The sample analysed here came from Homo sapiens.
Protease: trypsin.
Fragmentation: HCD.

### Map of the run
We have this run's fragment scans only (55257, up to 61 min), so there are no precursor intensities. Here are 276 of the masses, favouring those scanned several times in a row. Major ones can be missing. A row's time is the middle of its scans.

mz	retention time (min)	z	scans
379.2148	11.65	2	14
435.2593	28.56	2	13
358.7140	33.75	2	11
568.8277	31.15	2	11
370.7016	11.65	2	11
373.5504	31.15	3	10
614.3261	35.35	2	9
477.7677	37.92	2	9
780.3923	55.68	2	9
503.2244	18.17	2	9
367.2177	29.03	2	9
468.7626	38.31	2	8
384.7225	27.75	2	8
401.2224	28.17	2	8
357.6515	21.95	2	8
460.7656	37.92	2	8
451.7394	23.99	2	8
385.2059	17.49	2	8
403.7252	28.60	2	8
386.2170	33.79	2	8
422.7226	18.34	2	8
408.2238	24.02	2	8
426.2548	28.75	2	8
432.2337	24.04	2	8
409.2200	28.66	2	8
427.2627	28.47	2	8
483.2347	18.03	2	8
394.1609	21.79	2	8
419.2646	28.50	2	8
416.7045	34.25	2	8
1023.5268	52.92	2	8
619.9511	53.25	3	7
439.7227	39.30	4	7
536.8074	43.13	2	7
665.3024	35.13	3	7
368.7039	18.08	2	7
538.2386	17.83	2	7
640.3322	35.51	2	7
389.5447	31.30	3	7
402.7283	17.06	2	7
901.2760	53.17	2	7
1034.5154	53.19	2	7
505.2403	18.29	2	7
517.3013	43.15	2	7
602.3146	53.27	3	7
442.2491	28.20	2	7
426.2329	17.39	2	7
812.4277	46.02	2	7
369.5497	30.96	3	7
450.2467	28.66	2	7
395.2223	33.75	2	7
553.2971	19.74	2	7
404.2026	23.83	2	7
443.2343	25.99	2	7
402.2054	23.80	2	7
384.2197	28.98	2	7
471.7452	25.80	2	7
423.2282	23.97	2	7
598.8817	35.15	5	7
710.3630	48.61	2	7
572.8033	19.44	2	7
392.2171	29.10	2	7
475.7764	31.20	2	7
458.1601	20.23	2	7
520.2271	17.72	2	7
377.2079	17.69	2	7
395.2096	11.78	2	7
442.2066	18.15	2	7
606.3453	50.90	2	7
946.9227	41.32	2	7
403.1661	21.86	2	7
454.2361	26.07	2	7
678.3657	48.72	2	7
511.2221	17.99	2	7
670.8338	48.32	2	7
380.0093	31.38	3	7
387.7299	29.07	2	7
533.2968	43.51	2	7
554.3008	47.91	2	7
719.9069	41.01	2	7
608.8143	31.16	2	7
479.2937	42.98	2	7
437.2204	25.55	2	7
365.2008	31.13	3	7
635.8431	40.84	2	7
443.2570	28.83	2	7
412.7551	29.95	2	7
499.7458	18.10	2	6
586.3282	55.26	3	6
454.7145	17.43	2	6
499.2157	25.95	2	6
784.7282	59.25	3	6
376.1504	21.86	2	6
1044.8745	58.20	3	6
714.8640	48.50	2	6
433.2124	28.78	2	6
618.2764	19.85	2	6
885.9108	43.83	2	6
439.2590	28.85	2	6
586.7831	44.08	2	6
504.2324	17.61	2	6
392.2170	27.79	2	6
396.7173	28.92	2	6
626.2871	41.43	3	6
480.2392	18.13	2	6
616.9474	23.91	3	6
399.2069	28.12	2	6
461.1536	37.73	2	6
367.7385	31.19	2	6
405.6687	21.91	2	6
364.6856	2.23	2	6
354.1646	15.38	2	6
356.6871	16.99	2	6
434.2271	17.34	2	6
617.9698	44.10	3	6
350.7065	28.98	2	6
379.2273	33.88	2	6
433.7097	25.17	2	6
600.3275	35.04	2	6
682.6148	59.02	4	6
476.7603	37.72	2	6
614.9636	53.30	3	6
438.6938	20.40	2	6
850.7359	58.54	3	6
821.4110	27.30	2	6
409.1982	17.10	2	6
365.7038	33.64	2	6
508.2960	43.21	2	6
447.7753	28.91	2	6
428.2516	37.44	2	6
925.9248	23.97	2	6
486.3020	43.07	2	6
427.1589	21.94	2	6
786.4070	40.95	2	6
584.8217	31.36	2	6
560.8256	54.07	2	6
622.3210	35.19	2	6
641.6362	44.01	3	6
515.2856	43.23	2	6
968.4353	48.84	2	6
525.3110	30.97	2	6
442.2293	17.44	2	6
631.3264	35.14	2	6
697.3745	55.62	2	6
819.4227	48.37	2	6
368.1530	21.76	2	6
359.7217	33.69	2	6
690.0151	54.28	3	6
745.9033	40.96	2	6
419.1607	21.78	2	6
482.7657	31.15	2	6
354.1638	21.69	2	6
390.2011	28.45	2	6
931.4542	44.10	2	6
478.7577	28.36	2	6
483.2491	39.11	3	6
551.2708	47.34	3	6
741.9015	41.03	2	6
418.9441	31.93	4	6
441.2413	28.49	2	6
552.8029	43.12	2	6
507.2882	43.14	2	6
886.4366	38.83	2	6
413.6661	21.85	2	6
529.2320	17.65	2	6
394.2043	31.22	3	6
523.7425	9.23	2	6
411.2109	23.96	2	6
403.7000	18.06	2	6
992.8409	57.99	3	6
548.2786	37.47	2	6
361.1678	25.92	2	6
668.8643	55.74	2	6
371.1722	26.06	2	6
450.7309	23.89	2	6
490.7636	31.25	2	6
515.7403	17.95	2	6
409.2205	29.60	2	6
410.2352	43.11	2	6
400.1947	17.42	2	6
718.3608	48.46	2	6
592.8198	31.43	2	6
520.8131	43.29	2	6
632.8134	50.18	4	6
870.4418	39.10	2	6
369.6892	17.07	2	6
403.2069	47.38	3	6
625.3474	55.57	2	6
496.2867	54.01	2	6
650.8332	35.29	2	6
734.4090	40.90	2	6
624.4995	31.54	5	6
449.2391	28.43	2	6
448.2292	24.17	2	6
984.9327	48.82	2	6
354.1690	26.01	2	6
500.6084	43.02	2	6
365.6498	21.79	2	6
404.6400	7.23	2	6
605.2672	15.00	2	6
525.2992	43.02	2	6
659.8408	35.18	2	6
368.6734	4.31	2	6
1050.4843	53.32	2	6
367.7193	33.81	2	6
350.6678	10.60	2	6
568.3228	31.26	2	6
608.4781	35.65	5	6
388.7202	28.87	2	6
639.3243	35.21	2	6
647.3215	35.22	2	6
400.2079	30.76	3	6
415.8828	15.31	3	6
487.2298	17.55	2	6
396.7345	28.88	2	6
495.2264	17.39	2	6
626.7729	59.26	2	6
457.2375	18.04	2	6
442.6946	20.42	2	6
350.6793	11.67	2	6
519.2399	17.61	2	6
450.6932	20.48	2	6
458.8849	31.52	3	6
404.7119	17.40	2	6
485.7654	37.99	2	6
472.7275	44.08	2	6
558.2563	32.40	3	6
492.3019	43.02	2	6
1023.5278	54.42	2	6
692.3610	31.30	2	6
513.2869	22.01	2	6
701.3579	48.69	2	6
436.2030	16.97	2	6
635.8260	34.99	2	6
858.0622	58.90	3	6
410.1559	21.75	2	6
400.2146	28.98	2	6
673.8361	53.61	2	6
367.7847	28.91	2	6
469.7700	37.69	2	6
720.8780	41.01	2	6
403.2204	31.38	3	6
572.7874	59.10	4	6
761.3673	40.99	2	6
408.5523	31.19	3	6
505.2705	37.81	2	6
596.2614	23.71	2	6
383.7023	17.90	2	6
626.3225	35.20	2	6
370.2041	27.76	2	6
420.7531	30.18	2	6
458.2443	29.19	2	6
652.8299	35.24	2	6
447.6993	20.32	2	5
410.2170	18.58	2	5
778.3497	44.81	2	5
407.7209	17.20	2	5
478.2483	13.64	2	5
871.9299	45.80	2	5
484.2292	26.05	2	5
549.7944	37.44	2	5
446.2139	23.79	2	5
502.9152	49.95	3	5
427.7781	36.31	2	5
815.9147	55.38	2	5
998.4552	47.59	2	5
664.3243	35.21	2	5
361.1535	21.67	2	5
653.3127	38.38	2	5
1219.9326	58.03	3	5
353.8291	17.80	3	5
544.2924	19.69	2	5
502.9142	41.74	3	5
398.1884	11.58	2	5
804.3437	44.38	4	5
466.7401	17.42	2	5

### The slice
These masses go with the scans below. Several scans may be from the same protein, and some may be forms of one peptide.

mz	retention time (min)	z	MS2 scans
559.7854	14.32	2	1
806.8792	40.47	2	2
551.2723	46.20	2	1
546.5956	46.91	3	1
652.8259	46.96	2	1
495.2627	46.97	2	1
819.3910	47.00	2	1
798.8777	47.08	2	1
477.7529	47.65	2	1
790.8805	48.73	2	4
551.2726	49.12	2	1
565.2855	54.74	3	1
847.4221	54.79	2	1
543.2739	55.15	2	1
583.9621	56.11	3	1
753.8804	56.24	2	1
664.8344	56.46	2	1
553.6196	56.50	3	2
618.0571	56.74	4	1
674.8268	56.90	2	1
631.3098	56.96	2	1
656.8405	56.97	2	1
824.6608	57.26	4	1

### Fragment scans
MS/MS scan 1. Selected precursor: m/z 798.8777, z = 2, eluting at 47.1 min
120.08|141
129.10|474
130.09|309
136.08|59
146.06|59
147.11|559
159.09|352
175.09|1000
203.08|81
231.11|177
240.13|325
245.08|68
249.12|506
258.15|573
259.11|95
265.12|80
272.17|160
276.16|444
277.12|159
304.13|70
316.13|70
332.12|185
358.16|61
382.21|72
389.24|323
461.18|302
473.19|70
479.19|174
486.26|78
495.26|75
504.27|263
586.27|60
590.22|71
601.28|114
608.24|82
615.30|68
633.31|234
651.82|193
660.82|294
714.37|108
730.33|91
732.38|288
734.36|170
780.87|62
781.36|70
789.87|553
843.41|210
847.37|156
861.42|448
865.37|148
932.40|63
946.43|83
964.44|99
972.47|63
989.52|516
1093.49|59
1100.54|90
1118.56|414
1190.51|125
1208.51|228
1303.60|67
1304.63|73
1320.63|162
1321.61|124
Fragment matches: 147.11: y1 +K, 276.16: y2 +E, 389.24: y3 +I, 504.27: y4 +D, 633.31: y5 +E, 732.38: y6 +V, 861.42: y7 +E, 989.52: y8 +K, 495.26: y8^2, 1118.56: y9 +E, 1320.63: y10 +W[Oxidation], 660.82: y10^2, 734.36: y11^2 +F, 277.12: b2 +EF, 479.19: b3 +W[Oxidation], 608.24: b4 +E, 865.37: b6 +KE, 964.44: b7 +V, 1093.49: b8 +E, 1208.51: b9 +D, 129.10: y1-H2O, 130.09: y1-NH3, 258.15: y2-H2O, 486.26: y4-H2O, 615.30: y5-H2O, 714.37: y6-H2O, 843.41: y7-H2O, 1100.54: y9-H2O, 651.82: y10-H2O^2, 259.11: b2-H2O, 461.18: b3-H2O, 590.22: b4-H2O, 847.37: b6-H2O, 946.43: b7-H2O, 1190.51: b9-H2O, 1303.60: b10-H2O, 249.12: a2, 789.87: precursor-H2O^2, 245.08: int. ED, 304.13: int. W[Oxidation]E-CO, 332.12: int. W[Oxidation]E, 358.16: int. EVE, 473.19: int. EVED, 120.08: imm F, 159.09: imm W
Proposed sequence: EFW[Oxidation]EKEVEDIEK
How sure: 90%
Next best: none
Source protein: Phosphoenolpyruvate carboxykinase, cytosolic [GTP] (PCK1, P35558)

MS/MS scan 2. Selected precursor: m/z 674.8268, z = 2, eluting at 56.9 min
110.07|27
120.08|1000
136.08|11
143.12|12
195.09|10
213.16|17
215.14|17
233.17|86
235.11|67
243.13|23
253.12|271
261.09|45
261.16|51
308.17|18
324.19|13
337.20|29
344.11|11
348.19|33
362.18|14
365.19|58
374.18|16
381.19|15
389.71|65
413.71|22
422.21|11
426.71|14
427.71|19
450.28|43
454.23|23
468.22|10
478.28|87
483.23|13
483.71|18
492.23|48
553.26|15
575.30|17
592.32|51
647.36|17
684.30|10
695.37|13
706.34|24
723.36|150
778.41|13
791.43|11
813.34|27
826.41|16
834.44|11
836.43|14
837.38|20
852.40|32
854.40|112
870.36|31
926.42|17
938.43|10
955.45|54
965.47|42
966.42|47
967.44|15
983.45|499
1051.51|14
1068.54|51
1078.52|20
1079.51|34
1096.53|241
Fragment matches: 253.12: y2 +FS, 365.19: b4, 478.28: b5 +I, 592.32: b6 +N, 723.36: b7 +M, 362.18: b7^2, 854.40: b8 +M, 427.71: b8^2, 983.45: b9 +E, 492.23: b9^2, 1096.53: b10 +L, 235.11: y2-H2O, 348.19: y3-H2O, 967.44: y8-NH3, 575.30: b6-NH3, 706.34: b7-NH3, 837.38: b8-NH3, 966.42: b9-NH3, 483.71: b9-NH3^2, 1078.52: b10-H2O, 1079.51: b10-NH3, 143.12: a2, 337.20: a4, 450.28: a5, 695.37: a7, 826.41: a8, 955.45: a9, 1068.54: a10, 195.09: int. GH, 215.14: int. EL-CO, 233.17: int. LF-CO, 243.13: int. EL, 261.09: int. ME, 261.16: int. LF, 308.17: int. LGH, 374.18: int. MEL, 422.21: int. GHIN, 110.07: imm H, 120.08: imm F
Proposed sequence: GLGHINMMELFS
How sure: 99%
Next best: none
Source protein: Phosphoenolpyruvate carboxykinase, cytosolic [GTP] (PCK1, P35558)

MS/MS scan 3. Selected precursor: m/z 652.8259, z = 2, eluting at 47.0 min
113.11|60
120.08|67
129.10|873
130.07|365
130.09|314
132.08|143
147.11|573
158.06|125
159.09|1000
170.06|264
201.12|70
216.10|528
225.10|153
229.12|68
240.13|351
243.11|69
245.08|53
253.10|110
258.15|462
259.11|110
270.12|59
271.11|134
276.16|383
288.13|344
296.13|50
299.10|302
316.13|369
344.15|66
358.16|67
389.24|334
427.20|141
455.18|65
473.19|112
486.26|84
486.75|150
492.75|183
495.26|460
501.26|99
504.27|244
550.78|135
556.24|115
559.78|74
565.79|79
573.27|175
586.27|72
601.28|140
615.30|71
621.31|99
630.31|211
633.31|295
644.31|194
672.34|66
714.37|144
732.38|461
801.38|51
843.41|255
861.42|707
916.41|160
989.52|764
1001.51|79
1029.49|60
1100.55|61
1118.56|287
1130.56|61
Compared with scan 1, this peptide measures about 292.10 Da lighter. The peaks in common include scan 1's y3, y4, y5, y6, y7, y8, y8^2 and y9. Moved by the same mass: scan 1's b4 to 316.13 (b2 here), b6 to 573.27 (b4 here), b7 to 672.34 (b5 here), b8 to 801.38 (b6 here), b9 to 916.41 (b7 here).
Fragment matches: 147.11: y1 +K, 276.16: y2 +E, 389.24: y3 +I, 504.27: y4 +D, 633.31: y5 +E, 732.38: y6 +V, 861.42: y7 +E, 989.52: y8 +K, 495.26: y8^2, 1118.56: y9 +E, 559.78: y9^2, 316.13: b2 +WE, 573.27: b4 +KE, 672.34: b5 +V, 801.38: b6 +E, 916.41: b7 +D, 1029.49: b8 +I, 129.10: y1-H2O, 130.09: y1-NH3, 258.15: y2-H2O, 486.26: y4-H2O, 615.30: y5-H2O, 714.37: y6-H2O, 843.41: y7-H2O, 486.75: y8-NH3^2, 1100.55: y9-H2O, 550.78: y9-H2O^2, 427.20: b3-NH3, 556.24: b4-NH3, 288.13: a2, 644.31: precursor-NH3^2, 201.12: int. EV-CO, 229.12: int. EV, 245.08: int. ED, 344.15: int. VED, 358.16: int. EVE, 473.19: int. EVED, 159.09: imm W
Proposed sequence: WEKEVEDIEK
How sure: 99%
Next best: none
Source protein: Phosphoenolpyruvate carboxykinase, cytosolic [GTP] (PCK1, P35558)

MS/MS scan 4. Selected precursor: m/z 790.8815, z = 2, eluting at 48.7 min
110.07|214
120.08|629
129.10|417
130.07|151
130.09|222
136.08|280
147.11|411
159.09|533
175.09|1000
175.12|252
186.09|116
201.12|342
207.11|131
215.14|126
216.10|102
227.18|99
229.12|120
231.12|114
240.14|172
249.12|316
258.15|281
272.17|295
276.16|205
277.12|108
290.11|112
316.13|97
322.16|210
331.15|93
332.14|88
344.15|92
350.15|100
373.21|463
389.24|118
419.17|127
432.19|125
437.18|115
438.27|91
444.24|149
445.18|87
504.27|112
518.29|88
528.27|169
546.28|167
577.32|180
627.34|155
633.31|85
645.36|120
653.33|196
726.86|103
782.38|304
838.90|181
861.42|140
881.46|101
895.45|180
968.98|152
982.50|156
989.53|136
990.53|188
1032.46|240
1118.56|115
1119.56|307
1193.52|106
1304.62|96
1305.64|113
Compared with scan 1, the neutral mass is about 15.99 Da lighter. The peaks in common include that scan's y1, y2, y3, y4, y5, y7, y8 and y9. Moved by the same mass: scan 1's y10 to 1304.62.
Fragment matches: 147.11: y1 +K, 276.16: y2 +E, 389.24: y3 +I, 504.27: y4 +D, 633.31: y5 +E, 861.42: y7 +EV, 989.53: y8 +K, 1118.56: y9 +E, 1304.62: y10 +W, 277.12: b2 +EF, 129.10: y1-H2O, 130.09: y1-NH3, 258.15: y2-H2O, 445.18: b3-H2O, 249.12: a2, 782.38: precursor-NH3^2, 344.15: int. VED, 120.08: imm F, 159.09: imm W
Proposed sequence: EFWEKEVEDIEK
How sure: 99%
Next best: none
Source protein: Phosphoenolpyruvate carboxykinase, cytosolic [GTP] (PCK1, P35558)

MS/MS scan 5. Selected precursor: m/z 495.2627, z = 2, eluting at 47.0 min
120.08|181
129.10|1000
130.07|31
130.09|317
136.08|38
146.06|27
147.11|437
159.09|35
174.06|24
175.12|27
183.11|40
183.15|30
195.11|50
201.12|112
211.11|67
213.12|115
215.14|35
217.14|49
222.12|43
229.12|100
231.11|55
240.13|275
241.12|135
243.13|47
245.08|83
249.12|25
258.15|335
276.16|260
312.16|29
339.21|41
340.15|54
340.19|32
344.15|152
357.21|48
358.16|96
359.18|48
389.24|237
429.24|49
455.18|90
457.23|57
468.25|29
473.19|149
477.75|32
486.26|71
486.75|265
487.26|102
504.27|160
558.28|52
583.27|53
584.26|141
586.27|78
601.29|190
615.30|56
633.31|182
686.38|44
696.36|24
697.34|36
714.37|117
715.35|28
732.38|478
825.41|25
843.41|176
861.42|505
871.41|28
Relative to scan 3, the neutral mass is about 315.13 Da lighter. Shared peaks include that scan's y1, y2, y3, y4, y5, y6 and y7. Shifted by that mass: scan 3's b4 to 258.15 (b2 here), b5 to 357.21 (b3 here), b6 to 486.26 (b4 here), b7 to 601.29 (b5 here), b8 to 714.37 (b6 here).
Fragment matches: 147.11: y1 +K, 276.16: y2 +E, 389.24: y3 +I, 504.27: y4 +D, 633.31: y5 +E, 732.38: y6 +V, 861.42: y7 +E, 258.15: b2 +KE, 357.21: b3 +V, 486.26: b4 +E, 601.29: b5 +D, 714.37: b6 +I, 843.41: b7 +E, 129.10: y1-H2O, 130.09: y1-NH3, 615.30: y5-H2O, 715.35: y6-NH3, 240.13: b2-H2O, 241.12: b2-NH3, 339.21: b3-H2O, 340.19: b3-NH3, 468.25: b4-H2O, 583.27: b5-H2O, 584.26: b5-NH3, 696.36: b6-H2O, 697.34: b6-NH3, 825.41: b7-H2O, 686.38: a6, 486.75: precursor-NH3^2, 201.12: int. EV-CO, 211.11: int. EV-H2O, 215.14: int. IE-CO, 229.12: int. EV, 243.13: int. IE, 245.08: int. ED, 340.15: int. EVE-H2O, 344.15: int. VED, 358.16: int. EVE, 457.23: int. VEDI, 473.19: int. EVED
Proposed sequence: KEVEDIEK
How sure: 99%
Next best: none
Source protein: Phosphoenolpyruvate carboxykinase, cytosolic [GTP] (PCK1, P35558)

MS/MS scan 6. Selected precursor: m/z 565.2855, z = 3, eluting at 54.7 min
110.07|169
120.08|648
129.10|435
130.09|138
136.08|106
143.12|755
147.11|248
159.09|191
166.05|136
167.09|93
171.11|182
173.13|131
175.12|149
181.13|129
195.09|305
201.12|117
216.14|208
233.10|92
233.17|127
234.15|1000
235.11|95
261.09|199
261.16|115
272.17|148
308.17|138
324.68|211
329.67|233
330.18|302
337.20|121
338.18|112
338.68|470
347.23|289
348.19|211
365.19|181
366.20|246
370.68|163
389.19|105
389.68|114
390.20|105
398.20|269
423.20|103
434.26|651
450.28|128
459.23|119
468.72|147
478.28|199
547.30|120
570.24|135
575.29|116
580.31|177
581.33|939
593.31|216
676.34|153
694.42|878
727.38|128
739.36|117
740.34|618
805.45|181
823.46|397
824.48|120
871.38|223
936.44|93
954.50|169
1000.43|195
Fragment matches: 147.11: y1 +K, 234.15: y2 +S, 347.23: y3 +I, 434.26: y4 +S, 581.33: y5 +F, 694.42: y6 +L, 823.46: y7 +E, 954.50: y8 +M, 171.11: b2 +GL, 365.19: b4 +GH, 478.28: b5 +I, 593.31: b6 +N[Deamidated], 740.34: b7 +M[Oxidation], 370.68: b7^2, 871.38: b8 +M, 1000.43: b9 +E, 129.10: y1-H2O, 130.09: y1-NH3, 216.14: y2-H2O, 805.45: y7-H2O, 575.29: b6-H2O, 143.12: a2, 337.20: a4, 450.28: a5, 167.09: int. GH-CO, 173.13: int. SI-CO, 195.09: int. GH, 201.12: int. SI, 233.10: int. ME-CO, 233.17: int. LF-CO, 235.11: int. FS, 261.09: int. ME, 261.16: int. LF, 308.17: int. LGH, 330.18: int. LFS-H2O, 348.19: int. LFS, 390.20: int. ELF, 423.20: int. GHIN[Deamidated], 110.07: imm H, 120.08: imm F
Proposed sequence: GLGHIN[Deamidated]M[Oxidation]MELFSISK
How sure: 98%
Next best: none
Source protein: Phosphoenolpyruvate carboxykinase, cytosolic [GTP] (PCK1, P35558)

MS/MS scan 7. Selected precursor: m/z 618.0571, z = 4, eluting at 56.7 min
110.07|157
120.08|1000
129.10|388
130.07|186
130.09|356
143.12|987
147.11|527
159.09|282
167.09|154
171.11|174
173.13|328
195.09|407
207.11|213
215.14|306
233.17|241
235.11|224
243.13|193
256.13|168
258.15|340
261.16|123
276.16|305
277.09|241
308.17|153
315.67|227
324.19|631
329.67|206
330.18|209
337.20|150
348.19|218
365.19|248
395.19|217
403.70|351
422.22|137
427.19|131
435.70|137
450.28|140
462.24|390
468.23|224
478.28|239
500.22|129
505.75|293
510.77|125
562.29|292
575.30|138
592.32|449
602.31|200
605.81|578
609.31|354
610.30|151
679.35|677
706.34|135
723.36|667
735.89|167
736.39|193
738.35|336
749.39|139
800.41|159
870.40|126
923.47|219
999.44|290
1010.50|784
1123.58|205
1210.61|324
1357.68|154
Compared with scan 6, the neutral mass is about 775.36 Da heavier. The peaks in common include that scan's b2, b4, b5 and y1.
Fragment matches: 147.11: y1 +K, 276.16: y2 +E, 462.24: y3 +W, 609.31: y4 +F, 738.35: y5 +E, 923.47: y6 +K[Carbamidomethyl], 1010.50: y7 +S, 505.75: y7^2, 1123.58: y8 +I, 562.29: y8^2, 1210.61: y9 +S, 605.81: y9^2, 1357.68: y10 +F, 679.35: y10^2, 735.89: y11^2 +L, 800.41: y12^2 +E, 171.11: b2 +GL, 365.19: b4 +GH, 478.28: b5 +I, 592.32: b6 +N, 723.36: b7 +M, 870.40: b8 +M[Oxidation], 435.70: b8^2, 999.44: b9 +E, 500.22: b9^2, 129.10: y1-H2O, 130.09: y1-NH3, 258.15: y2-H2O, 575.30: b6-NH3, 706.34: b7-NH3, 427.19: b8-NH3^2, 143.12: a2, 337.20: a4, 450.28: a5, 167.09: int. GH-CO, 195.09: int. GH, 207.11: int. FS-CO, 215.14: int. EL-CO, 233.17: int. LF-CO, 235.11: int. FS, 243.13: int. EL, 261.16: int. LF, 277.09: int. M[Oxidation]E, 308.17: int. LGH, 330.18: int. LFS-H2O, 348.19: int. LFS, 422.22: int. GHIN, 110.07: imm H, 120.08: imm F, 159.09: imm W, 736.39: y11^2+i
Proposed sequence: GLGHINMM[Oxidation]ELFSISK[Carbamidomethyl]EFWEK
How sure: 90%
Next best: none
Source protein: Phosphoenolpyruvate carboxykinase, cytosolic [GTP] (PCK1, P35558)

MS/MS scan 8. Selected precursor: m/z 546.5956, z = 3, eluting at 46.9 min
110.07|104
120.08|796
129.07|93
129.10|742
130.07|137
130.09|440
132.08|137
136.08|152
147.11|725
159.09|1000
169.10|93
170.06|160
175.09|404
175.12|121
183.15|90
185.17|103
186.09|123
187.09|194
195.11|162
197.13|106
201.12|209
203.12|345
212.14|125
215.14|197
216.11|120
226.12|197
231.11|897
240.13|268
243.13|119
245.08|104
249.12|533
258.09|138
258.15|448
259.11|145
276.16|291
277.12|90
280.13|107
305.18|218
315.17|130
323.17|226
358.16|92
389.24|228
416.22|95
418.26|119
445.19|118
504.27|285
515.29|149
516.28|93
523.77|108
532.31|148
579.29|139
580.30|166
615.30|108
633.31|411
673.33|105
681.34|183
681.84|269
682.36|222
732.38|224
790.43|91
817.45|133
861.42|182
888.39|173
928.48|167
Compared with scan 4, the neutral mass is about 57.02 Da heavier. Recurring here: scan 4's b2, y1, y2, y3, y4, y5 and y7.
Fragment matches: 147.11: y1 +K, 276.16: y2 +E, 389.24: y3 +I, 504.27: y4 +D, 633.31: y5 +E, 732.38: y6 +V, 861.42: y7 +E, 523.77: y8^2 +K[Carbamidomethyl], 681.34: y10^2 +WE, 277.12: b2 +EF, 129.10: y1-H2O, 130.09: y1-NH3, 258.15: y2-H2O, 615.30: y5-H2O, 579.29: y9-H2O^2, 259.11: b2-H2O, 445.19: b3-H2O, 888.39: b6-H2O, 249.12: a2, 215.14: int. IE-CO, 243.13: int. IE, 245.08: int. ED, 315.17: int. EK[Carbamidomethyl], 358.16: int. EVE, 120.08: imm F, 159.09: imm W, 681.84: y10^2+i
Proposed sequence: EFWEK[Carbamidomethyl]EVEDIEK
How sure: 75%
Next best: none
Source protein: Phosphoenolpyruvate carboxykinase, cytosolic [GTP] (PCK1, P35558), if the peptide is right

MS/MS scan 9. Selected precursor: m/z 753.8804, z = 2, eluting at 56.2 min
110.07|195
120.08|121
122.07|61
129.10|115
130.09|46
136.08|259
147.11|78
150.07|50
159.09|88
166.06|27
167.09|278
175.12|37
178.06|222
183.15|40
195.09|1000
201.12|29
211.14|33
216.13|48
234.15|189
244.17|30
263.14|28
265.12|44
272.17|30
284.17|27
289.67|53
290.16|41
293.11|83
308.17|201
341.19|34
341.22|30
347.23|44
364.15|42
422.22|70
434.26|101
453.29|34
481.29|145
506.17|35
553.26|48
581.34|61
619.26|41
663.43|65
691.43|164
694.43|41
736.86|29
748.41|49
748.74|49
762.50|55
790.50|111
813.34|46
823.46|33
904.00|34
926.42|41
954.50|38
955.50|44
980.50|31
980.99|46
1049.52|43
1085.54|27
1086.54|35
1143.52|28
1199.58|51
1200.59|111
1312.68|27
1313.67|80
Relative to scan 6, this peptide measures about 187.09 Da lighter. The peaks in common include that scan's y1, y2, y3, y4, y5, y7 and y8. Shifted by that mass: that scan's b7 to 553.26 (b5 here), b9 to 813.34 (b7 here).
Fragment matches: 147.11: y1 +K, 234.15: y2 +S, 347.23: y3 +I, 434.26: y4 +S, 581.34: y5 +F, 823.46: y7 +EL, 954.50: y8 +M, 1085.54: y9 +M, 1199.58: y10 +N, 1312.68: y11 +I, 195.09: b2 +GH, 308.17: b3 +I, 422.22: b4 +N, 553.26: b5 +M, 813.34: b7 +ME, 926.42: b8 +L, 129.10: y1-H2O, 130.09: y1-NH3, 216.13: y2-H2O, 290.16: b3-H2O, 167.09: a2, 201.12: int. SI, 110.07: imm H, 120.08: imm F, 955.50: y8+i, 1086.54: y9+i
Proposed sequence: GHINMMELFSISK
How sure: 99%
Next best: none
Source protein: Phosphoenolpyruvate carboxykinase, cytosolic [GTP] (PCK1, P35558)

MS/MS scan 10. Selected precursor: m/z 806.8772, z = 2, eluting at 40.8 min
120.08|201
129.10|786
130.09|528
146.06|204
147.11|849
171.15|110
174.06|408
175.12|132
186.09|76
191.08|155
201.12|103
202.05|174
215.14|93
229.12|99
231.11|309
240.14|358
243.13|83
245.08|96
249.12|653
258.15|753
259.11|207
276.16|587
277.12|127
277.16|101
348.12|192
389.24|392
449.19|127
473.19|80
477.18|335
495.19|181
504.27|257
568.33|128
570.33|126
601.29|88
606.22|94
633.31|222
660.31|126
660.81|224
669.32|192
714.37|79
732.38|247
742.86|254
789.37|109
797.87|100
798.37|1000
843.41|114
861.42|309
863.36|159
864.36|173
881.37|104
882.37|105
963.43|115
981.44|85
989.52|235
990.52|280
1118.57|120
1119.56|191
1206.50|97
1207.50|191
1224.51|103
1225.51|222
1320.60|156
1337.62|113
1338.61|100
Against scan 4, the neutral mass is about 31.99 Da heavier. Recurring here: scan 4's y1, y2, y3, y4, y5, y7, y8 and y9.
Fragment matches: 147.11: y1 +K, 276.16: y2 +E, 389.24: y3 +I, 504.27: y4 +D, 633.31: y5 +E, 732.38: y6 +V, 861.42: y7 +E, 989.52: y8 +K, 1118.57: y9 +E, 277.12: b2 +EF, 495.19: b3 +W[Dioxidation], 881.37: b6 +EKE, 1224.51: b9 +VED, 129.10: y1-H2O, 130.09: y1-NH3, 258.15: y2-H2O, 714.37: y6-H2O, 843.41: y7-H2O, 660.31: y10-NH3^2, 259.11: b2-H2O, 477.18: b3-H2O, 606.22: b4-H2O, 863.36: b6-H2O, 1206.50: b9-H2O, 249.12: a2, 797.87: precursor-H2O^2, 201.12: int. EV-CO, 215.14: int. IE-CO, 229.12: int. EV, 243.13: int. IE, 245.08: int. ED, 348.12: int. W[Dioxidation]E, 473.19: int. EVED, 120.08: imm F, 864.36: b6-H2O+i, 882.37: b6+i, 990.52: y8+i
Proposed sequence: EFW[Dioxidation]EKEVEDIEK
How sure: 90%
Next best: none
Source protein: Phosphoenolpyruvate carboxykinase, cytosolic [GTP] (PCK1, P35558)

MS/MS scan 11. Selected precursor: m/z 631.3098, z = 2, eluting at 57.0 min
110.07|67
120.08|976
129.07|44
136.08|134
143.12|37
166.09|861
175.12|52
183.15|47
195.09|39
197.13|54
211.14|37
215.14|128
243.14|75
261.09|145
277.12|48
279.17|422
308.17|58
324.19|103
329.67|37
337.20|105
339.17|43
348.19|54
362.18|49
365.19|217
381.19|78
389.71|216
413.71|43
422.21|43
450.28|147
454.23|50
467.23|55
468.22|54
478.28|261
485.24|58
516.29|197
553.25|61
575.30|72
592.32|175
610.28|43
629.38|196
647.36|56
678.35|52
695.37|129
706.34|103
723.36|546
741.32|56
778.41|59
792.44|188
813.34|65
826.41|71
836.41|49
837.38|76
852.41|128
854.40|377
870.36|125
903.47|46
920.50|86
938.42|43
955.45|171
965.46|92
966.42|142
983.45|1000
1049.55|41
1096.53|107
Compared with scan 2, this peptide measures about 87.03 Da lighter. Shared peaks include scan 2's b4, b5, b6, b7, b7^2, b8, b9 and b10. Moved by the same mass: scan 2's y2 to 166.09 (y1 here).
Fragment matches: 166.09: y1 +F, 279.17: y2 +L, 365.19: b4, 478.28: b5 +I, 592.32: b6 +N, 723.36: b7 +M, 362.18: b7^2, 854.40: b8 +M, 983.45: b9 +E, 1096.53: b10 +L, 575.30: b6-NH3, 706.34: b7-NH3, 837.38: b8-NH3, 966.42: b9-NH3, 143.12: a2, 337.20: a4, 450.28: a5, 695.37: a7, 826.41: a8, 955.45: a9, 195.09: int. GH, 215.14: int. EL-CO, 243.14: int. EL, 261.09: int. ME, 308.17: int. LGH, 422.21: int. GHIN, 110.07: imm H, 120.08: imm F
Proposed sequence: GLGHINMMELF
How sure: 99%
Next best: none
Source protein: Phosphoenolpyruvate carboxykinase, cytosolic [GTP] (PCK1, P35558)

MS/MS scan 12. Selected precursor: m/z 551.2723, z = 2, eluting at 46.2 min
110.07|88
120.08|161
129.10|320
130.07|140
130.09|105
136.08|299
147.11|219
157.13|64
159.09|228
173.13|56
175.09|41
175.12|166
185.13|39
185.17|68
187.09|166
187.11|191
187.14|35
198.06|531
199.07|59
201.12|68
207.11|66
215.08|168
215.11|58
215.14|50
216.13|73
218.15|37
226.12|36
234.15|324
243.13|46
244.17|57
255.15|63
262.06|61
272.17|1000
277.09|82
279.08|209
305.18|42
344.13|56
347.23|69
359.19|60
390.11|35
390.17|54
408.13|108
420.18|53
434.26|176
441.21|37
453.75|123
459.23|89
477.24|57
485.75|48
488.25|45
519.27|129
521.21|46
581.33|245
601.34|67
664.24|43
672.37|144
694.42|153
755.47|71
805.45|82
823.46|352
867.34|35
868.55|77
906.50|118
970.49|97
Relative to scan 9, this peptide measures about 405.22 Da lighter. The peaks in common include that scan's y1, y2, y3, y4, y5 and y7. Moved by the same mass: that scan's b7 to 408.13 (b3 here), b8 to 521.21 (b4 here).
Fragment matches: 147.11: y1 +K, 234.15: y2 +S, 347.23: y3 +I, 434.26: y4 +S, 581.33: y5 +F, 694.42: y6 +L, 823.46: y7 +E, 970.49: y8 +M[Oxidation], 485.75: y8^2, 279.08: b2 +MM[Oxidation], 408.13: b3 +E, 521.21: b4 +L, 129.10: y1-H2O, 130.09: y1-NH3, 216.13: y2-H2O, 805.45: y7-H2O, 906.50: y8-CH4SO, 453.75: y8-CH4SO^2, 477.24: y8-NH3^2, 215.08: b2-CH4SO, 344.13: b3-CH4SO, 519.27: precursor-CH4SO^2, 390.17: int. M[Oxidation]EL, 120.08: imm F
Proposed sequence: MM[Oxidation]ELFSISK
How sure: 99%
Next best: none
Source protein: Phosphoenolpyruvate carboxykinase, cytosolic [GTP] (PCK1, P35558)

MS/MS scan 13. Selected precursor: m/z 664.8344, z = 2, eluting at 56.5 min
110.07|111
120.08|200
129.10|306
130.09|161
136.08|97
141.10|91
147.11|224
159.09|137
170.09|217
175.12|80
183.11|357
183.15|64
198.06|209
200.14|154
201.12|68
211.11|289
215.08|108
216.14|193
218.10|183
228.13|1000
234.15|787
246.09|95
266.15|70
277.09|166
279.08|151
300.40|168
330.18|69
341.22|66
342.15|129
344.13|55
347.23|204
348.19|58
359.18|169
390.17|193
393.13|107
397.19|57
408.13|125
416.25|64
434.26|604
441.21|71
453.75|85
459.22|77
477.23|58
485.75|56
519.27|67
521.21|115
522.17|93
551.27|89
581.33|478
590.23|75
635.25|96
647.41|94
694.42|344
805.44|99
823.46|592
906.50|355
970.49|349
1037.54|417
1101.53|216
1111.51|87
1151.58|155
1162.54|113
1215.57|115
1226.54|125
Against scan 12, the neutral mass is about 227.12 Da heavier. Shared peaks include that scan's y2, y3, y4, y5, y6, y7, y8 and y8^2. Moved by the same mass: that scan's b3 to 635.25 (b5 here).
Fragment matches: 147.11: y1 +K, 234.15: y2 +S, 347.23: y3 +I, 434.26: y4 +S, 581.33: y5 +F, 694.42: y6 +L, 823.46: y7 +E, 970.49: y8 +M[Oxidation], 485.75: y8^2, 1101.53: y9 +M, 551.27: y9^2, 1215.57: y10 +N, 228.13: b2 +IN, 359.18: b3 +M, 635.25: b5 +M[Oxidation]E, 129.10: y1-H2O, 130.09: y1-NH3, 216.14: y2-H2O, 416.25: y4-H2O, 805.44: y7-H2O, 906.50: y8-CH4SO, 453.75: y8-CH4SO^2, 477.23: y8-NH3^2, 1037.54: y9-CH4SO, 519.27: y9-CH4SO^2, 1151.58: y10-CH4SO, 211.11: b2-NH3, 342.15: b3-NH3, 200.14: a2, 183.11: int. SI-H2O, 201.12: int. SI, 218.10: int. NM-CO, 246.09: int. NM, 277.09: int. M[Oxidation]E, 279.08: int. MM[Oxidation], 330.18: int. LFS-H2O, 348.19: int. LFS, 393.13: int. NMM[Oxidation], 408.13: int. MM[Oxidation]E, 521.21: int. MM[Oxidation]EL, 522.17: int. NMM[Oxidation]E, 120.08: imm F
Proposed sequence: INMM[Oxidation]ELFSISK
How sure: 99%
Next best: none
Source protein: Phosphoenolpyruvate carboxykinase, cytosolic [GTP] (PCK1, P35558)

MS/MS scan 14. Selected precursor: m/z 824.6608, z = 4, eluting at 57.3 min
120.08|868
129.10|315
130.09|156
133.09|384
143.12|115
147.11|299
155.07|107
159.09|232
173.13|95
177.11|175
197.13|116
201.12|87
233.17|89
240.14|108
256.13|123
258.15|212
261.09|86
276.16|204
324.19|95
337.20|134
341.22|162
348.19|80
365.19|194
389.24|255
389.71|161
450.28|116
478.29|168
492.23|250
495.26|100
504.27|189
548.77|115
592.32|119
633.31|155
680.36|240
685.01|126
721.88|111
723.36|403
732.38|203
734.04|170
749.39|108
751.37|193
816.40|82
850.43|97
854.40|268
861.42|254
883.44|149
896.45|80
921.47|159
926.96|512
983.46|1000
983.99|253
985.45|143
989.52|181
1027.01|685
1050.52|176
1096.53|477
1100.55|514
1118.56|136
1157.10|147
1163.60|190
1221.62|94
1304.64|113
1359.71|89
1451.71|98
Compared with scan 4, the neutral mass is about 1714.87 Da heavier. Shared peaks include that scan's y2, y3, y4, y5, y7, y8, y9 and y10.
Fragment matches: 147.11: y1 +K, 276.16: y2 +E, 389.24: y3 +I, 504.27: y4 +D, 633.31: y5 +E, 732.38: y6 +V, 861.42: y7 +E, 989.52: y8 +K, 495.26: y8^2, 1118.56: y9 +E, 1304.64: y10 +W, 1451.71: y11 +F, 883.44: y13^2 +K[Carbamidomethyl]E, 926.96: y14^2 +S, 1027.01: y16^2 +SI, 685.01: y16^3, 1100.55: y17^2 +F, 734.04: y17^3, 1157.10: y18^2 +L, 1221.62: y19^2 +E, 365.19: b4, 592.32: b6 +IN, 723.36: b7 +M, 854.40: b8 +M, 983.46: b9 +E, 492.23: b9^2, 1096.53: b10 +L, 548.77: b10^2, 1050.52: b26^3, 129.10: y1-H2O, 130.09: y1-NH3, 258.15: y2-H2O, 143.12: a2, 337.20: a4, 173.13: int. SI-CO, 201.12: int. SI, 261.09: int. ME, 348.19: int. LFS, 120.08: imm F, 159.09: imm W
Proposed sequence: GLGHINMMELFSISK[Carbamidomethyl]EFWEKEVEDIEK
How sure: 65%
Next best: GLGHINMMELFSISKE[Carbamidomethyl]FWEKEVEDIEK [10%]
The fragments leave the site open.
Source protein: Phosphoenolpyruvate carboxykinase, cytosolic [GTP] (PCK1, P35558), if the peptide is right

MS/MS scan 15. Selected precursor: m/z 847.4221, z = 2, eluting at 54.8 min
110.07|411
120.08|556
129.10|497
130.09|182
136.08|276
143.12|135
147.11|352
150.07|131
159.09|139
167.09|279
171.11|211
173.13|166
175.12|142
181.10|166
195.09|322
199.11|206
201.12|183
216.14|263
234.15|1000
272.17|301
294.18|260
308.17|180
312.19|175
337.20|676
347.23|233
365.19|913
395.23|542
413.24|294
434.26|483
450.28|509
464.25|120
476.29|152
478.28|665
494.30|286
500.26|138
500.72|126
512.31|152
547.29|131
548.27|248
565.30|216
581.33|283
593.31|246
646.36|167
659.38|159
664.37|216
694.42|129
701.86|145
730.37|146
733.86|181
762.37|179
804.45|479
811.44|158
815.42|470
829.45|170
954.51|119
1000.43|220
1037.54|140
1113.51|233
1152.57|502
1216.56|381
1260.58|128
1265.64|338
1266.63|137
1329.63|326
The same neutral mass as scan 6, in a different charge state and at about the same time. Shared peaks include scan 6's b9, y1, y2, y3, y4, y5, y6 and y8.
Fragment matches: 147.11: y1 +K, 234.15: y2 +S, 347.23: y3 +I, 434.26: y4 +S, 581.33: y5 +F, 694.42: y6 +L, 954.51: y8 +ME, 1216.56: y10 +N[Deamidated]M[Oxidation], 733.86: y12^2 +HI, 762.37: y13^2 +G, 171.11: b2 +GL, 365.19: b4 +GH, 478.28: b5 +I, 593.31: b6 +N[Deamidated], 1000.43: b9 +M[Oxidation]ME, 500.72: b9^2, 1113.51: b10 +L, 1260.58: b11 +F, 129.10: y1-H2O, 130.09: y1-NH3, 216.14: y2-H2O, 1037.54: y9-CH4SO, 1152.57: y10-CH4SO, 1265.64: y11-CH4SO, 701.86: y12-CH4SO^2, 143.12: a2, 337.20: a4, 450.28: a5, 815.42: precursor-CH4SO^2, 167.09: int. GH-CO, 173.13: int. SI-CO, 195.09: int. GH, 201.12: int. SI, 308.17: int. LGH, 110.07: imm H, 120.08: imm F
Proposed sequence: GLGHIN[Deamidated]M[Oxidation]MELFSISK
How sure: 95%
Next best: none
Source protein: Phosphoenolpyruvate carboxykinase, cytosolic [GTP] (PCK1, P35558)

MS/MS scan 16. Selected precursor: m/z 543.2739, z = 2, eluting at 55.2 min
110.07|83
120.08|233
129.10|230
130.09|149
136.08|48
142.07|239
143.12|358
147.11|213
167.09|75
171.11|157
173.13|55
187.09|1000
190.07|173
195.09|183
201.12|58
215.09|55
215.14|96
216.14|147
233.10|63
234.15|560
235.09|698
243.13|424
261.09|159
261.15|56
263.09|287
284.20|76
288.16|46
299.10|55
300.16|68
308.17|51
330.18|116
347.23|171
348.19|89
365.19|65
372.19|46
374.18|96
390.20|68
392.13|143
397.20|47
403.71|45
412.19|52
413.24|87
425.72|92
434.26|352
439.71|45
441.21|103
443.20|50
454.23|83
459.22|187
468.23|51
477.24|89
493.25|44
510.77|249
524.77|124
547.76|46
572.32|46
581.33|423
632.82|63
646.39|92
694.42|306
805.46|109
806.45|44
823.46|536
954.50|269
Relative to scan 12, this peptide measures about 16.00 Da lighter. Recurring here: scan 12's y1, y2, y3, y4, y5, y6 and y7. Moved by the same mass: that scan's b2 to 263.09, b3 to 392.13, y8 to 954.50.
Fragment matches: 147.11: y1 +K, 234.15: y2 +S, 347.23: y3 +I, 434.26: y4 +S, 581.33: y5 +F, 694.42: y6 +L, 823.46: y7 +E, 954.50: y8 +M, 263.09: b2 +MM, 392.13: b3 +E, 129.10: y1-H2O, 130.09: y1-NH3, 216.14: y2-H2O, 235.09: a2, 173.13: int. SI-CO, 201.12: int. SI, 215.14: int. EL-CO, 233.10: int. ME-CO, 243.13: int. EL, 261.09: int. ME, 288.16: int. SIS, 330.18: int. LFS-H2O, 348.19: int. LFS, 372.19: int. ELF-H2O, 374.18: int. MEL, 390.20: int. ELF, 477.24: int. ELFS, 120.08: imm F
Proposed sequence: MMELFSISK
How sure: 99%
Next best: none
Source protein: Phosphoenolpyruvate carboxykinase, cytosolic [GTP] (PCK1, P35558)

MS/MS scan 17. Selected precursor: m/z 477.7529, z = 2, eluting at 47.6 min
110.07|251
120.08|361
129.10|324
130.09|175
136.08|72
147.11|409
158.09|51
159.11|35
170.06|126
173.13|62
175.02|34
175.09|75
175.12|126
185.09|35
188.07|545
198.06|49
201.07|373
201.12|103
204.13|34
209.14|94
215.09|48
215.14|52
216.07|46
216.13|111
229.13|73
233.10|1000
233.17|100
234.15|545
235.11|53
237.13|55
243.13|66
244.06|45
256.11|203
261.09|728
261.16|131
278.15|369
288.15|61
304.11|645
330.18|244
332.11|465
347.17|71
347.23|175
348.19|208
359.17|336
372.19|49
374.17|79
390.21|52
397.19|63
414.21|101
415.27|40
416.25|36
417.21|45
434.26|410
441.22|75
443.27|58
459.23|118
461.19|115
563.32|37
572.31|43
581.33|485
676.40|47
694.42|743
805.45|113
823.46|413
Against scan 16, this peptide measures about 131.04 Da lighter. Recurring here: that scan's y1, y2, y3, y4, y5, y6 and y7. Moved by the same mass: that scan's b3 to 261.09 (b2 here).
Fragment matches: 147.11: y1 +K, 234.15: y2 +S, 347.23: y3 +I, 434.26: y4 +S, 581.33: y5 +F, 694.42: y6 +L, 823.46: y7 +E, 261.09: b2 +ME, 374.17: b3 +L, 129.10: y1-H2O, 130.09: y1-NH3, 216.13: y2-H2O, 416.25: y4-H2O, 563.32: y5-H2O, 676.40: y6-H2O, 805.45: y7-H2O, 233.10: a2, 173.13: int. SI-CO, 201.12: int. SI, 215.14: int. EL-CO, 233.17: int. LF-CO, 235.11: int. FS, 243.13: int. EL, 261.16: int. LF, 288.15: int. SIS, 330.18: int. LFS-H2O, 348.19: int. LFS, 372.19: int. ELF-H2O, 390.21: int. ELF, 120.08: imm F
Proposed sequence: MELFSISK
How sure: 99%
Next best: none
Source protein: Phosphoenolpyruvate carboxykinase, cytosolic [GTP] (PCK1, P35558)

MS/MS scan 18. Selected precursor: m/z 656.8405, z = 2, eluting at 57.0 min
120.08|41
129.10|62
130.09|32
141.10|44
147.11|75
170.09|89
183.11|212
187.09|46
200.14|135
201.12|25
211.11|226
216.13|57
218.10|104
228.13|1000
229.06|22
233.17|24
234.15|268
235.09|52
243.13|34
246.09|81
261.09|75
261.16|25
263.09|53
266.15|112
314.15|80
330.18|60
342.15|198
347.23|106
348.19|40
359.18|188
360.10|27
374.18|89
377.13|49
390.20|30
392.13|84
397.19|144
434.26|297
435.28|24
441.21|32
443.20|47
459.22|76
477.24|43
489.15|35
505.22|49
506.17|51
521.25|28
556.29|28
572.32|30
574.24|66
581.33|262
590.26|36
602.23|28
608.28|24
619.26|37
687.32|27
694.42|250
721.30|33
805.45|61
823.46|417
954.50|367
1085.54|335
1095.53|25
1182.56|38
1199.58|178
Relative to scan 13, the neutral mass is about 15.99 Da lighter. Recurring here: that scan's b3, y1, y2, y3, y4, y5, y6 and y7. Moved by the same mass: that scan's b5 to 619.26, y8 to 954.50, y9 to 1085.54, y10 to 1199.58.
Fragment matches: 147.11: y1 +K, 234.15: y2 +S, 347.23: y3 +I, 434.26: y4 +S, 581.33: y5 +F, 694.42: y6 +L, 823.46: y7 +E, 954.50: y8 +M, 1085.54: y9 +M, 1199.58: y10 +N, 228.13: b2 +IN, 359.18: b3 +M, 619.26: b5 +ME, 129.10: y1-H2O, 130.09: y1-NH3, 216.13: y2-H2O, 805.45: y7-H2O, 1182.56: y10-NH3, 211.11: b2-NH3, 342.15: b3-NH3, 602.23: b5-NH3, 200.14: a2, 183.11: int. SI-H2O, 201.12: int. SI, 218.10: int. NM-CO, 233.17: int. LF-CO, 235.09: int. MM-CO, 243.13: int. EL, 246.09: int. NM, 261.09: int. ME, 261.16: int. LF, 263.09: int. MM, 330.18: int. LFS-H2O, 348.19: int. LFS, 374.18: int. MEL, 377.13: int. NMM, 390.20: int. ELF, 392.13: int. MME, 477.24: int. ELFS, 505.22: int. MMEL, 506.17: int. NMME, 521.25: int. MELF, 120.08: imm F
Proposed sequence: INMMELFSISK
How sure: 99%
Next best: none
Source protein: Phosphoenolpyruvate carboxykinase, cytosolic [GTP] (PCK1, P35558)

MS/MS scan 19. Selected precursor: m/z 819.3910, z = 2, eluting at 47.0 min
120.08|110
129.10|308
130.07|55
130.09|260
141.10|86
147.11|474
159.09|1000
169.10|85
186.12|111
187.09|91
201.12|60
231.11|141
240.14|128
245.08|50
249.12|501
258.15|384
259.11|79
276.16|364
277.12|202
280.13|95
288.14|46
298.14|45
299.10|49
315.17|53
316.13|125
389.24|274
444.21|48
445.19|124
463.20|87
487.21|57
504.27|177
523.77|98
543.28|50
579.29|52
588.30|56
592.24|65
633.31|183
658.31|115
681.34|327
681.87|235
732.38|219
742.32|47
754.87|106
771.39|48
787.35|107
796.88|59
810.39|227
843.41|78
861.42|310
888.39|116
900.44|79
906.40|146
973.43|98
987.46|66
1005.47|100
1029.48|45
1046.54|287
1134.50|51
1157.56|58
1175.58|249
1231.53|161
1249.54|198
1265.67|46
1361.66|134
Against scan 4, the neutral mass is about 57.02 Da heavier. Recurring here: scan 4's b2, y1, y2, y3, y4, y5 and y7. Moved by the same mass: scan 4's y8 to 1046.54, y9 to 1175.58, y10 to 1361.66.
Fragment matches: 147.11: y1 +K, 276.16: y2 +E, 389.24: y3 +I, 504.27: y4 +D, 633.31: y5 +E, 732.38: y6 +V, 861.42: y7 +E, 1046.54: y8 +K[Carbamidomethyl], 523.77: y8^2, 1175.58: y9 +E, 588.30: y9^2, 1361.66: y10 +W, 681.34: y10^2, 754.87: y11^2 +F, 277.12: b2 +EF, 463.20: b3 +W, 592.24: b4 +E, 906.40: b6 +K[Carbamidomethyl]E, 1005.47: b7 +V, 1249.54: b9 +ED, 129.10: y1-H2O, 130.09: y1-NH3, 258.15: y2-H2O, 843.41: y7-H2O, 579.29: y9-H2O^2, 259.11: b2-H2O, 445.19: b3-H2O, 888.39: b6-H2O, 987.46: b7-H2O, 1231.53: b9-H2O, 249.12: a2, 810.39: precursor-H2O^2, 245.08: int. ED, 288.14: int. WE-CO, 315.17: int. EK[Carbamidomethyl], 316.13: int. WE, 444.21: int. EK[Carbamidomethyl]E, 543.28: int. EK[Carbamidomethyl]EV, 120.08: imm F, 159.09: imm W
Proposed sequence: EFWEK[Carbamidomethyl]EVEDIEK
How sure: 75%
Next best: none
Source protein: Phosphoenolpyruvate carboxykinase, cytosolic [GTP] (PCK1, P35558), if the peptide is right

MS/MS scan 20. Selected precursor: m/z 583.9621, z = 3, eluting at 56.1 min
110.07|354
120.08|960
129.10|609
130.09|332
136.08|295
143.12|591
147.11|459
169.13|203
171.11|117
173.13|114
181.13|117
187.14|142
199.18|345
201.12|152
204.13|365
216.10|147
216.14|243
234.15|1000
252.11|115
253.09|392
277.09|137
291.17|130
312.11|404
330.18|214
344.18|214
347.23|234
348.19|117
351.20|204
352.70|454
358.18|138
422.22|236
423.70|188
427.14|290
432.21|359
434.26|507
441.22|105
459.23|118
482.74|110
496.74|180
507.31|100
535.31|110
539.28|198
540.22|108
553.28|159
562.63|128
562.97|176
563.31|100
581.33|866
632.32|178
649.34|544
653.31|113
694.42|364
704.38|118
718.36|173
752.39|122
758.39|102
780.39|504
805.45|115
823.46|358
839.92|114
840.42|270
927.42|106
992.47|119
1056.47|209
Compared with scan 6, this peptide measures about 56.03 Da heavier. The peaks in common include scan 6's b2, y1, y2, y3, y4, y5, y6 and y7. Shifted by that mass: that scan's b6 to 649.34, b8 to 927.42, b9 to 1056.47.
Fragment matches: 147.11: y1 +K, 234.15: y2 +S, 347.23: y3 +I, 434.26: y4 +S, 581.33: y5 +F, 291.17: y5^2, 694.42: y6 +L, 823.46: y7 +E, 171.11: b2 +GL, 422.22: b4 +GH[Carbamidomethyl], 535.31: b5 +I, 649.34: b6 +N, 780.39: b7 +M, 927.42: b8 +M[Oxidation], 1056.47: b9 +E, 129.10: y1-H2O, 130.09: y1-NH3, 216.14: y2-H2O, 805.45: y7-H2O, 632.32: b6-NH3, 992.47: b9-CH4SO, 143.12: a2, 507.31: a5, 752.39: a7, 562.63: precursor-CH4SO^3, 173.13: int. SI-CO, 201.12: int. SI, 252.11: int. GH[Carbamidomethyl], 277.09: int. M[Oxidation]E, 330.18: int. LFS-H2O, 348.19: int. LFS, 110.07: imm H, 120.08: imm F, 562.97: precursor-CH4SO^3+i
Proposed sequence: GLGH[Carbamidomethyl]INMM[Oxidation]ELFSISK
How sure: 65%
Next best: [Carbamidomethyl]-GLGHINMM[Oxidation]ELFSISK [10%]
The fragments leave the site open.
Source protein: Phosphoenolpyruvate carboxykinase, cytosolic [GTP] (PCK1, P35558), if the peptide is right

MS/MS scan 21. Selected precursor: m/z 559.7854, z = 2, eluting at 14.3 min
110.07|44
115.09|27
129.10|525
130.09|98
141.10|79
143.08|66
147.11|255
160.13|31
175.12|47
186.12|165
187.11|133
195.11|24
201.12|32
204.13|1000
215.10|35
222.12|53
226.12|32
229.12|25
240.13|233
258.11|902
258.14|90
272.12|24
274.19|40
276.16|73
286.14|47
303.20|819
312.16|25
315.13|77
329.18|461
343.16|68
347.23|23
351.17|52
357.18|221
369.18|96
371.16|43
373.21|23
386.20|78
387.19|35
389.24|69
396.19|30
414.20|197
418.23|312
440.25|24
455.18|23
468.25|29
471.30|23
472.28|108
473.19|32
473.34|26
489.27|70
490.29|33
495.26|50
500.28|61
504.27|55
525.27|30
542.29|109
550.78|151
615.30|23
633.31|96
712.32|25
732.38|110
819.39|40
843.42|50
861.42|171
Compared with scan 5, the neutral mass is about 129.05 Da heavier. Shared peaks include that scan's y1, y2, y3, y4, y5, y6 and y7. Moved by the same mass: that scan's b2 to 387.19 (b3 here), b4 to 615.30 (b5 here), b6 to 843.42 (b7 here).
Fragment matches: 147.11: y1 +K, 276.16: y2 +E, 389.24: y3 +I, 504.27: y4 +D, 633.31: y5 +E, 732.38: y6 +V, 861.42: y7 +E, 495.26: y8^2 +K, 258.14: b2 +EK, 387.19: b3 +E, 615.30: b5 +VE, 843.42: b7 +DI, 129.10: y1-H2O, 130.09: y1-NH3, 240.13: b2-H2O, 369.18: b3-H2O, 468.25: b4-H2O, 712.32: b6-H2O, 550.78: precursor-H2O^2, 473.19: int. EVED
Proposed sequence: EKEVEDIEK
How sure: 99%
Next best: none
Source protein: Phosphoenolpyruvate carboxykinase, cytosolic [GTP] (PCK1, P35558)

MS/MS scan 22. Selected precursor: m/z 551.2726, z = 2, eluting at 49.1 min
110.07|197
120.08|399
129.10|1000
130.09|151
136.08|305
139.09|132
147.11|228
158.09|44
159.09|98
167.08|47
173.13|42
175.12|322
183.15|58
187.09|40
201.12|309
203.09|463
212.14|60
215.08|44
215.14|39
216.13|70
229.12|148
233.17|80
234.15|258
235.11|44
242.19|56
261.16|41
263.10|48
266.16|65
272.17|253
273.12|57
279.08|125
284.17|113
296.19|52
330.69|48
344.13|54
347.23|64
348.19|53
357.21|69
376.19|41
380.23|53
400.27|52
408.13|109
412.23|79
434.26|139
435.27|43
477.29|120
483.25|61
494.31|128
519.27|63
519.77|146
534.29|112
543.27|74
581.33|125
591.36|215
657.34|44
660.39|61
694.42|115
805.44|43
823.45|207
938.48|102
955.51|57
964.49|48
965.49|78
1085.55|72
Same precursor as scan 12, but 3 min later. A modification may sit on another residue here, which would move the fragments between the two sites. The peaks in common include scan 12's b3, y1, y2, y3, y4, y5, y6 and y7.
Fragment matches: 147.11: y1 +K, 234.15: y2 +S, 347.23: y3 +I, 434.26: y4 +S, 581.33: y5 +F, 694.42: y6 +L, 823.45: y7 +E, 412.23: y7^2, 279.08: b2 +M[Oxidation]M, 408.13: b3 +E, 129.10: y1-H2O, 130.09: y1-NH3, 216.13: y2-H2O, 805.44: y7-H2O, 215.08: b2-CH4SO, 344.13: b3-CH4SO, 519.27: precursor-CH4SO^2, 348.19: int. LFS, 120.08: imm F
Proposed sequence: M[Oxidation]MELFSISK
How sure: 60%
Next best: MM[Oxidation]ELFSISK [40%]
The fragments leave the site open.
Source protein: Phosphoenolpyruvate carboxykinase, cytosolic [GTP] (PCK1, P35558)

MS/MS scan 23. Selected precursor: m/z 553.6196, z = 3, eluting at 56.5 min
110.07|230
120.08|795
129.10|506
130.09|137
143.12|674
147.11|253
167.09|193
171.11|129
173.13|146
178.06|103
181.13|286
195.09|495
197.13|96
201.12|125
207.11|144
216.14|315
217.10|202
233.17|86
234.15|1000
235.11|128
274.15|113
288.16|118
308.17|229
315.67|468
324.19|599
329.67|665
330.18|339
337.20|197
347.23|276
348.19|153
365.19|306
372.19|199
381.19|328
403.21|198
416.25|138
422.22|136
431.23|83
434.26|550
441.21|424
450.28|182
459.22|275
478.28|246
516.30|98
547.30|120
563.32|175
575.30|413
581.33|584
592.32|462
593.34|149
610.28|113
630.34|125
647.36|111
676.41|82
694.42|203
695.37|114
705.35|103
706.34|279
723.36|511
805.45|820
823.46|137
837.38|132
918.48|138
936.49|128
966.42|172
Against scan 9, the neutral mass is about 152.09 Da heavier. Shared peaks include scan 9's y1, y2, y3, y4 and y5.
Fragment matches: 147.11: y1 +K, 234.15: y2 +S, 347.23: y3 +I, 434.26: y4 +S, 581.33: y5 +F, 694.42: y6 +L, 805.45: y7 +E[Dehydrated], 936.49: y8 +M, 171.11: b2 +GL, 365.19: b4 +GH, 478.28: b5 +I, 592.32: b6 +N, 723.36: b7 +M, 129.10: y1-H2O, 130.09: y1-NH3, 216.14: y2-H2O, 416.25: y4-H2O, 563.32: y5-H2O, 676.41: y6-H2O, 918.48: y8-H2O, 575.30: b6-NH3, 705.35: b7-H2O, 706.34: b7-NH3, 837.38: b8-NH3, 143.12: a2, 337.20: a4, 450.28: a5, 695.37: a7, 167.09: int. GH-CO, 173.13: int. SI-CO, 195.09: int. GH, 201.12: int. SI, 288.16: int. SIS, 308.17: int. LGH, 348.19: int. LFS, 372.19: int. E[Dehydrated]LF, 422.22: int. GHIN, 459.22: int. E[Dehydrated]LFS, 110.07: imm H, 120.08: imm F
Proposed sequence: GLGHINMME[Dehydrated]LFSISK
How sure: 85%
Next best: none
Source protein: Phosphoenolpyruvate carboxykinase, cytosolic [GTP] (PCK1, P35558)

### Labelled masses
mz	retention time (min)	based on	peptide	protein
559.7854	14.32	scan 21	EKEVEDIEK	PCK1
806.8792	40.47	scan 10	EFW[Dioxidation]EKEVEDIEK	PCK1
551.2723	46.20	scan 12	MM[Oxidation]ELFSISK	PCK1
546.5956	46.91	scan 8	EFWEK[Carbamidomethyl]EVEDIEK (uncertain)	PCK1, if the peptide is right
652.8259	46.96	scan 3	WEKEVEDIEK	PCK1
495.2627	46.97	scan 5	KEVEDIEK	PCK1
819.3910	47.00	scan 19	EFWEK[Carbamidomethyl]EVEDIEK (uncertain)	PCK1, if the peptide is right
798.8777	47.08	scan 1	EFW[Oxidation]EKEVEDIEK	PCK1
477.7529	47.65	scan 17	MELFSISK	PCK1
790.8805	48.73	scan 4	EFWEKEVEDIEK	PCK1
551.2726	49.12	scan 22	M[Oxidation]MELFSISK (site uncertain)	PCK1
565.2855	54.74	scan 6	GLGHIN[Deamidated]M[Oxidation]MELFSISK	PCK1
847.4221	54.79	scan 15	GLGHIN[Deamidated]M[Oxidation]MELFSISK	PCK1
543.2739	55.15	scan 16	MMELFSISK	PCK1
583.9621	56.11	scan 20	GLGH[Carbamidomethyl]INMM[Oxidation]ELFSISK (uncertain)	PCK1, if the peptide is right
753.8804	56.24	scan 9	GHINMMELFSISK	PCK1
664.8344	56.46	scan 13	INMM[Oxidation]ELFSISK	PCK1
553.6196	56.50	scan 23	GLGHINMME[Dehydrated]LFSISK	PCK1
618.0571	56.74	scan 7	GLGHINMM[Oxidation]ELFSISK[Carbamidomethyl]EFWEK	PCK1
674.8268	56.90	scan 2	GLGHINMMELFS	PCK1
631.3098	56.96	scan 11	GLGHINMMELF	PCK1
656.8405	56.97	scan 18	INMMELFSISK	PCK1
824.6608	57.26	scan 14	GLGHINMMELFSISK[Carbamidomethyl]EFWEKEVEDIEK (uncertain)	PCK1, if the peptide is right

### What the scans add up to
- Scans 1, 2, 3, 4, 5, 6, 7, 9, 10, 11, 12, 13, 15, 16, 17, 18, 21, 22 and 23: 12 peptides of Phosphoenolpyruvate carboxykinase, cytosolic [GTP] (PCK1, P35558). These scans cover residues 568-594 of its 622 residues. Scans 8, 14, 19 and 20 may belong here too.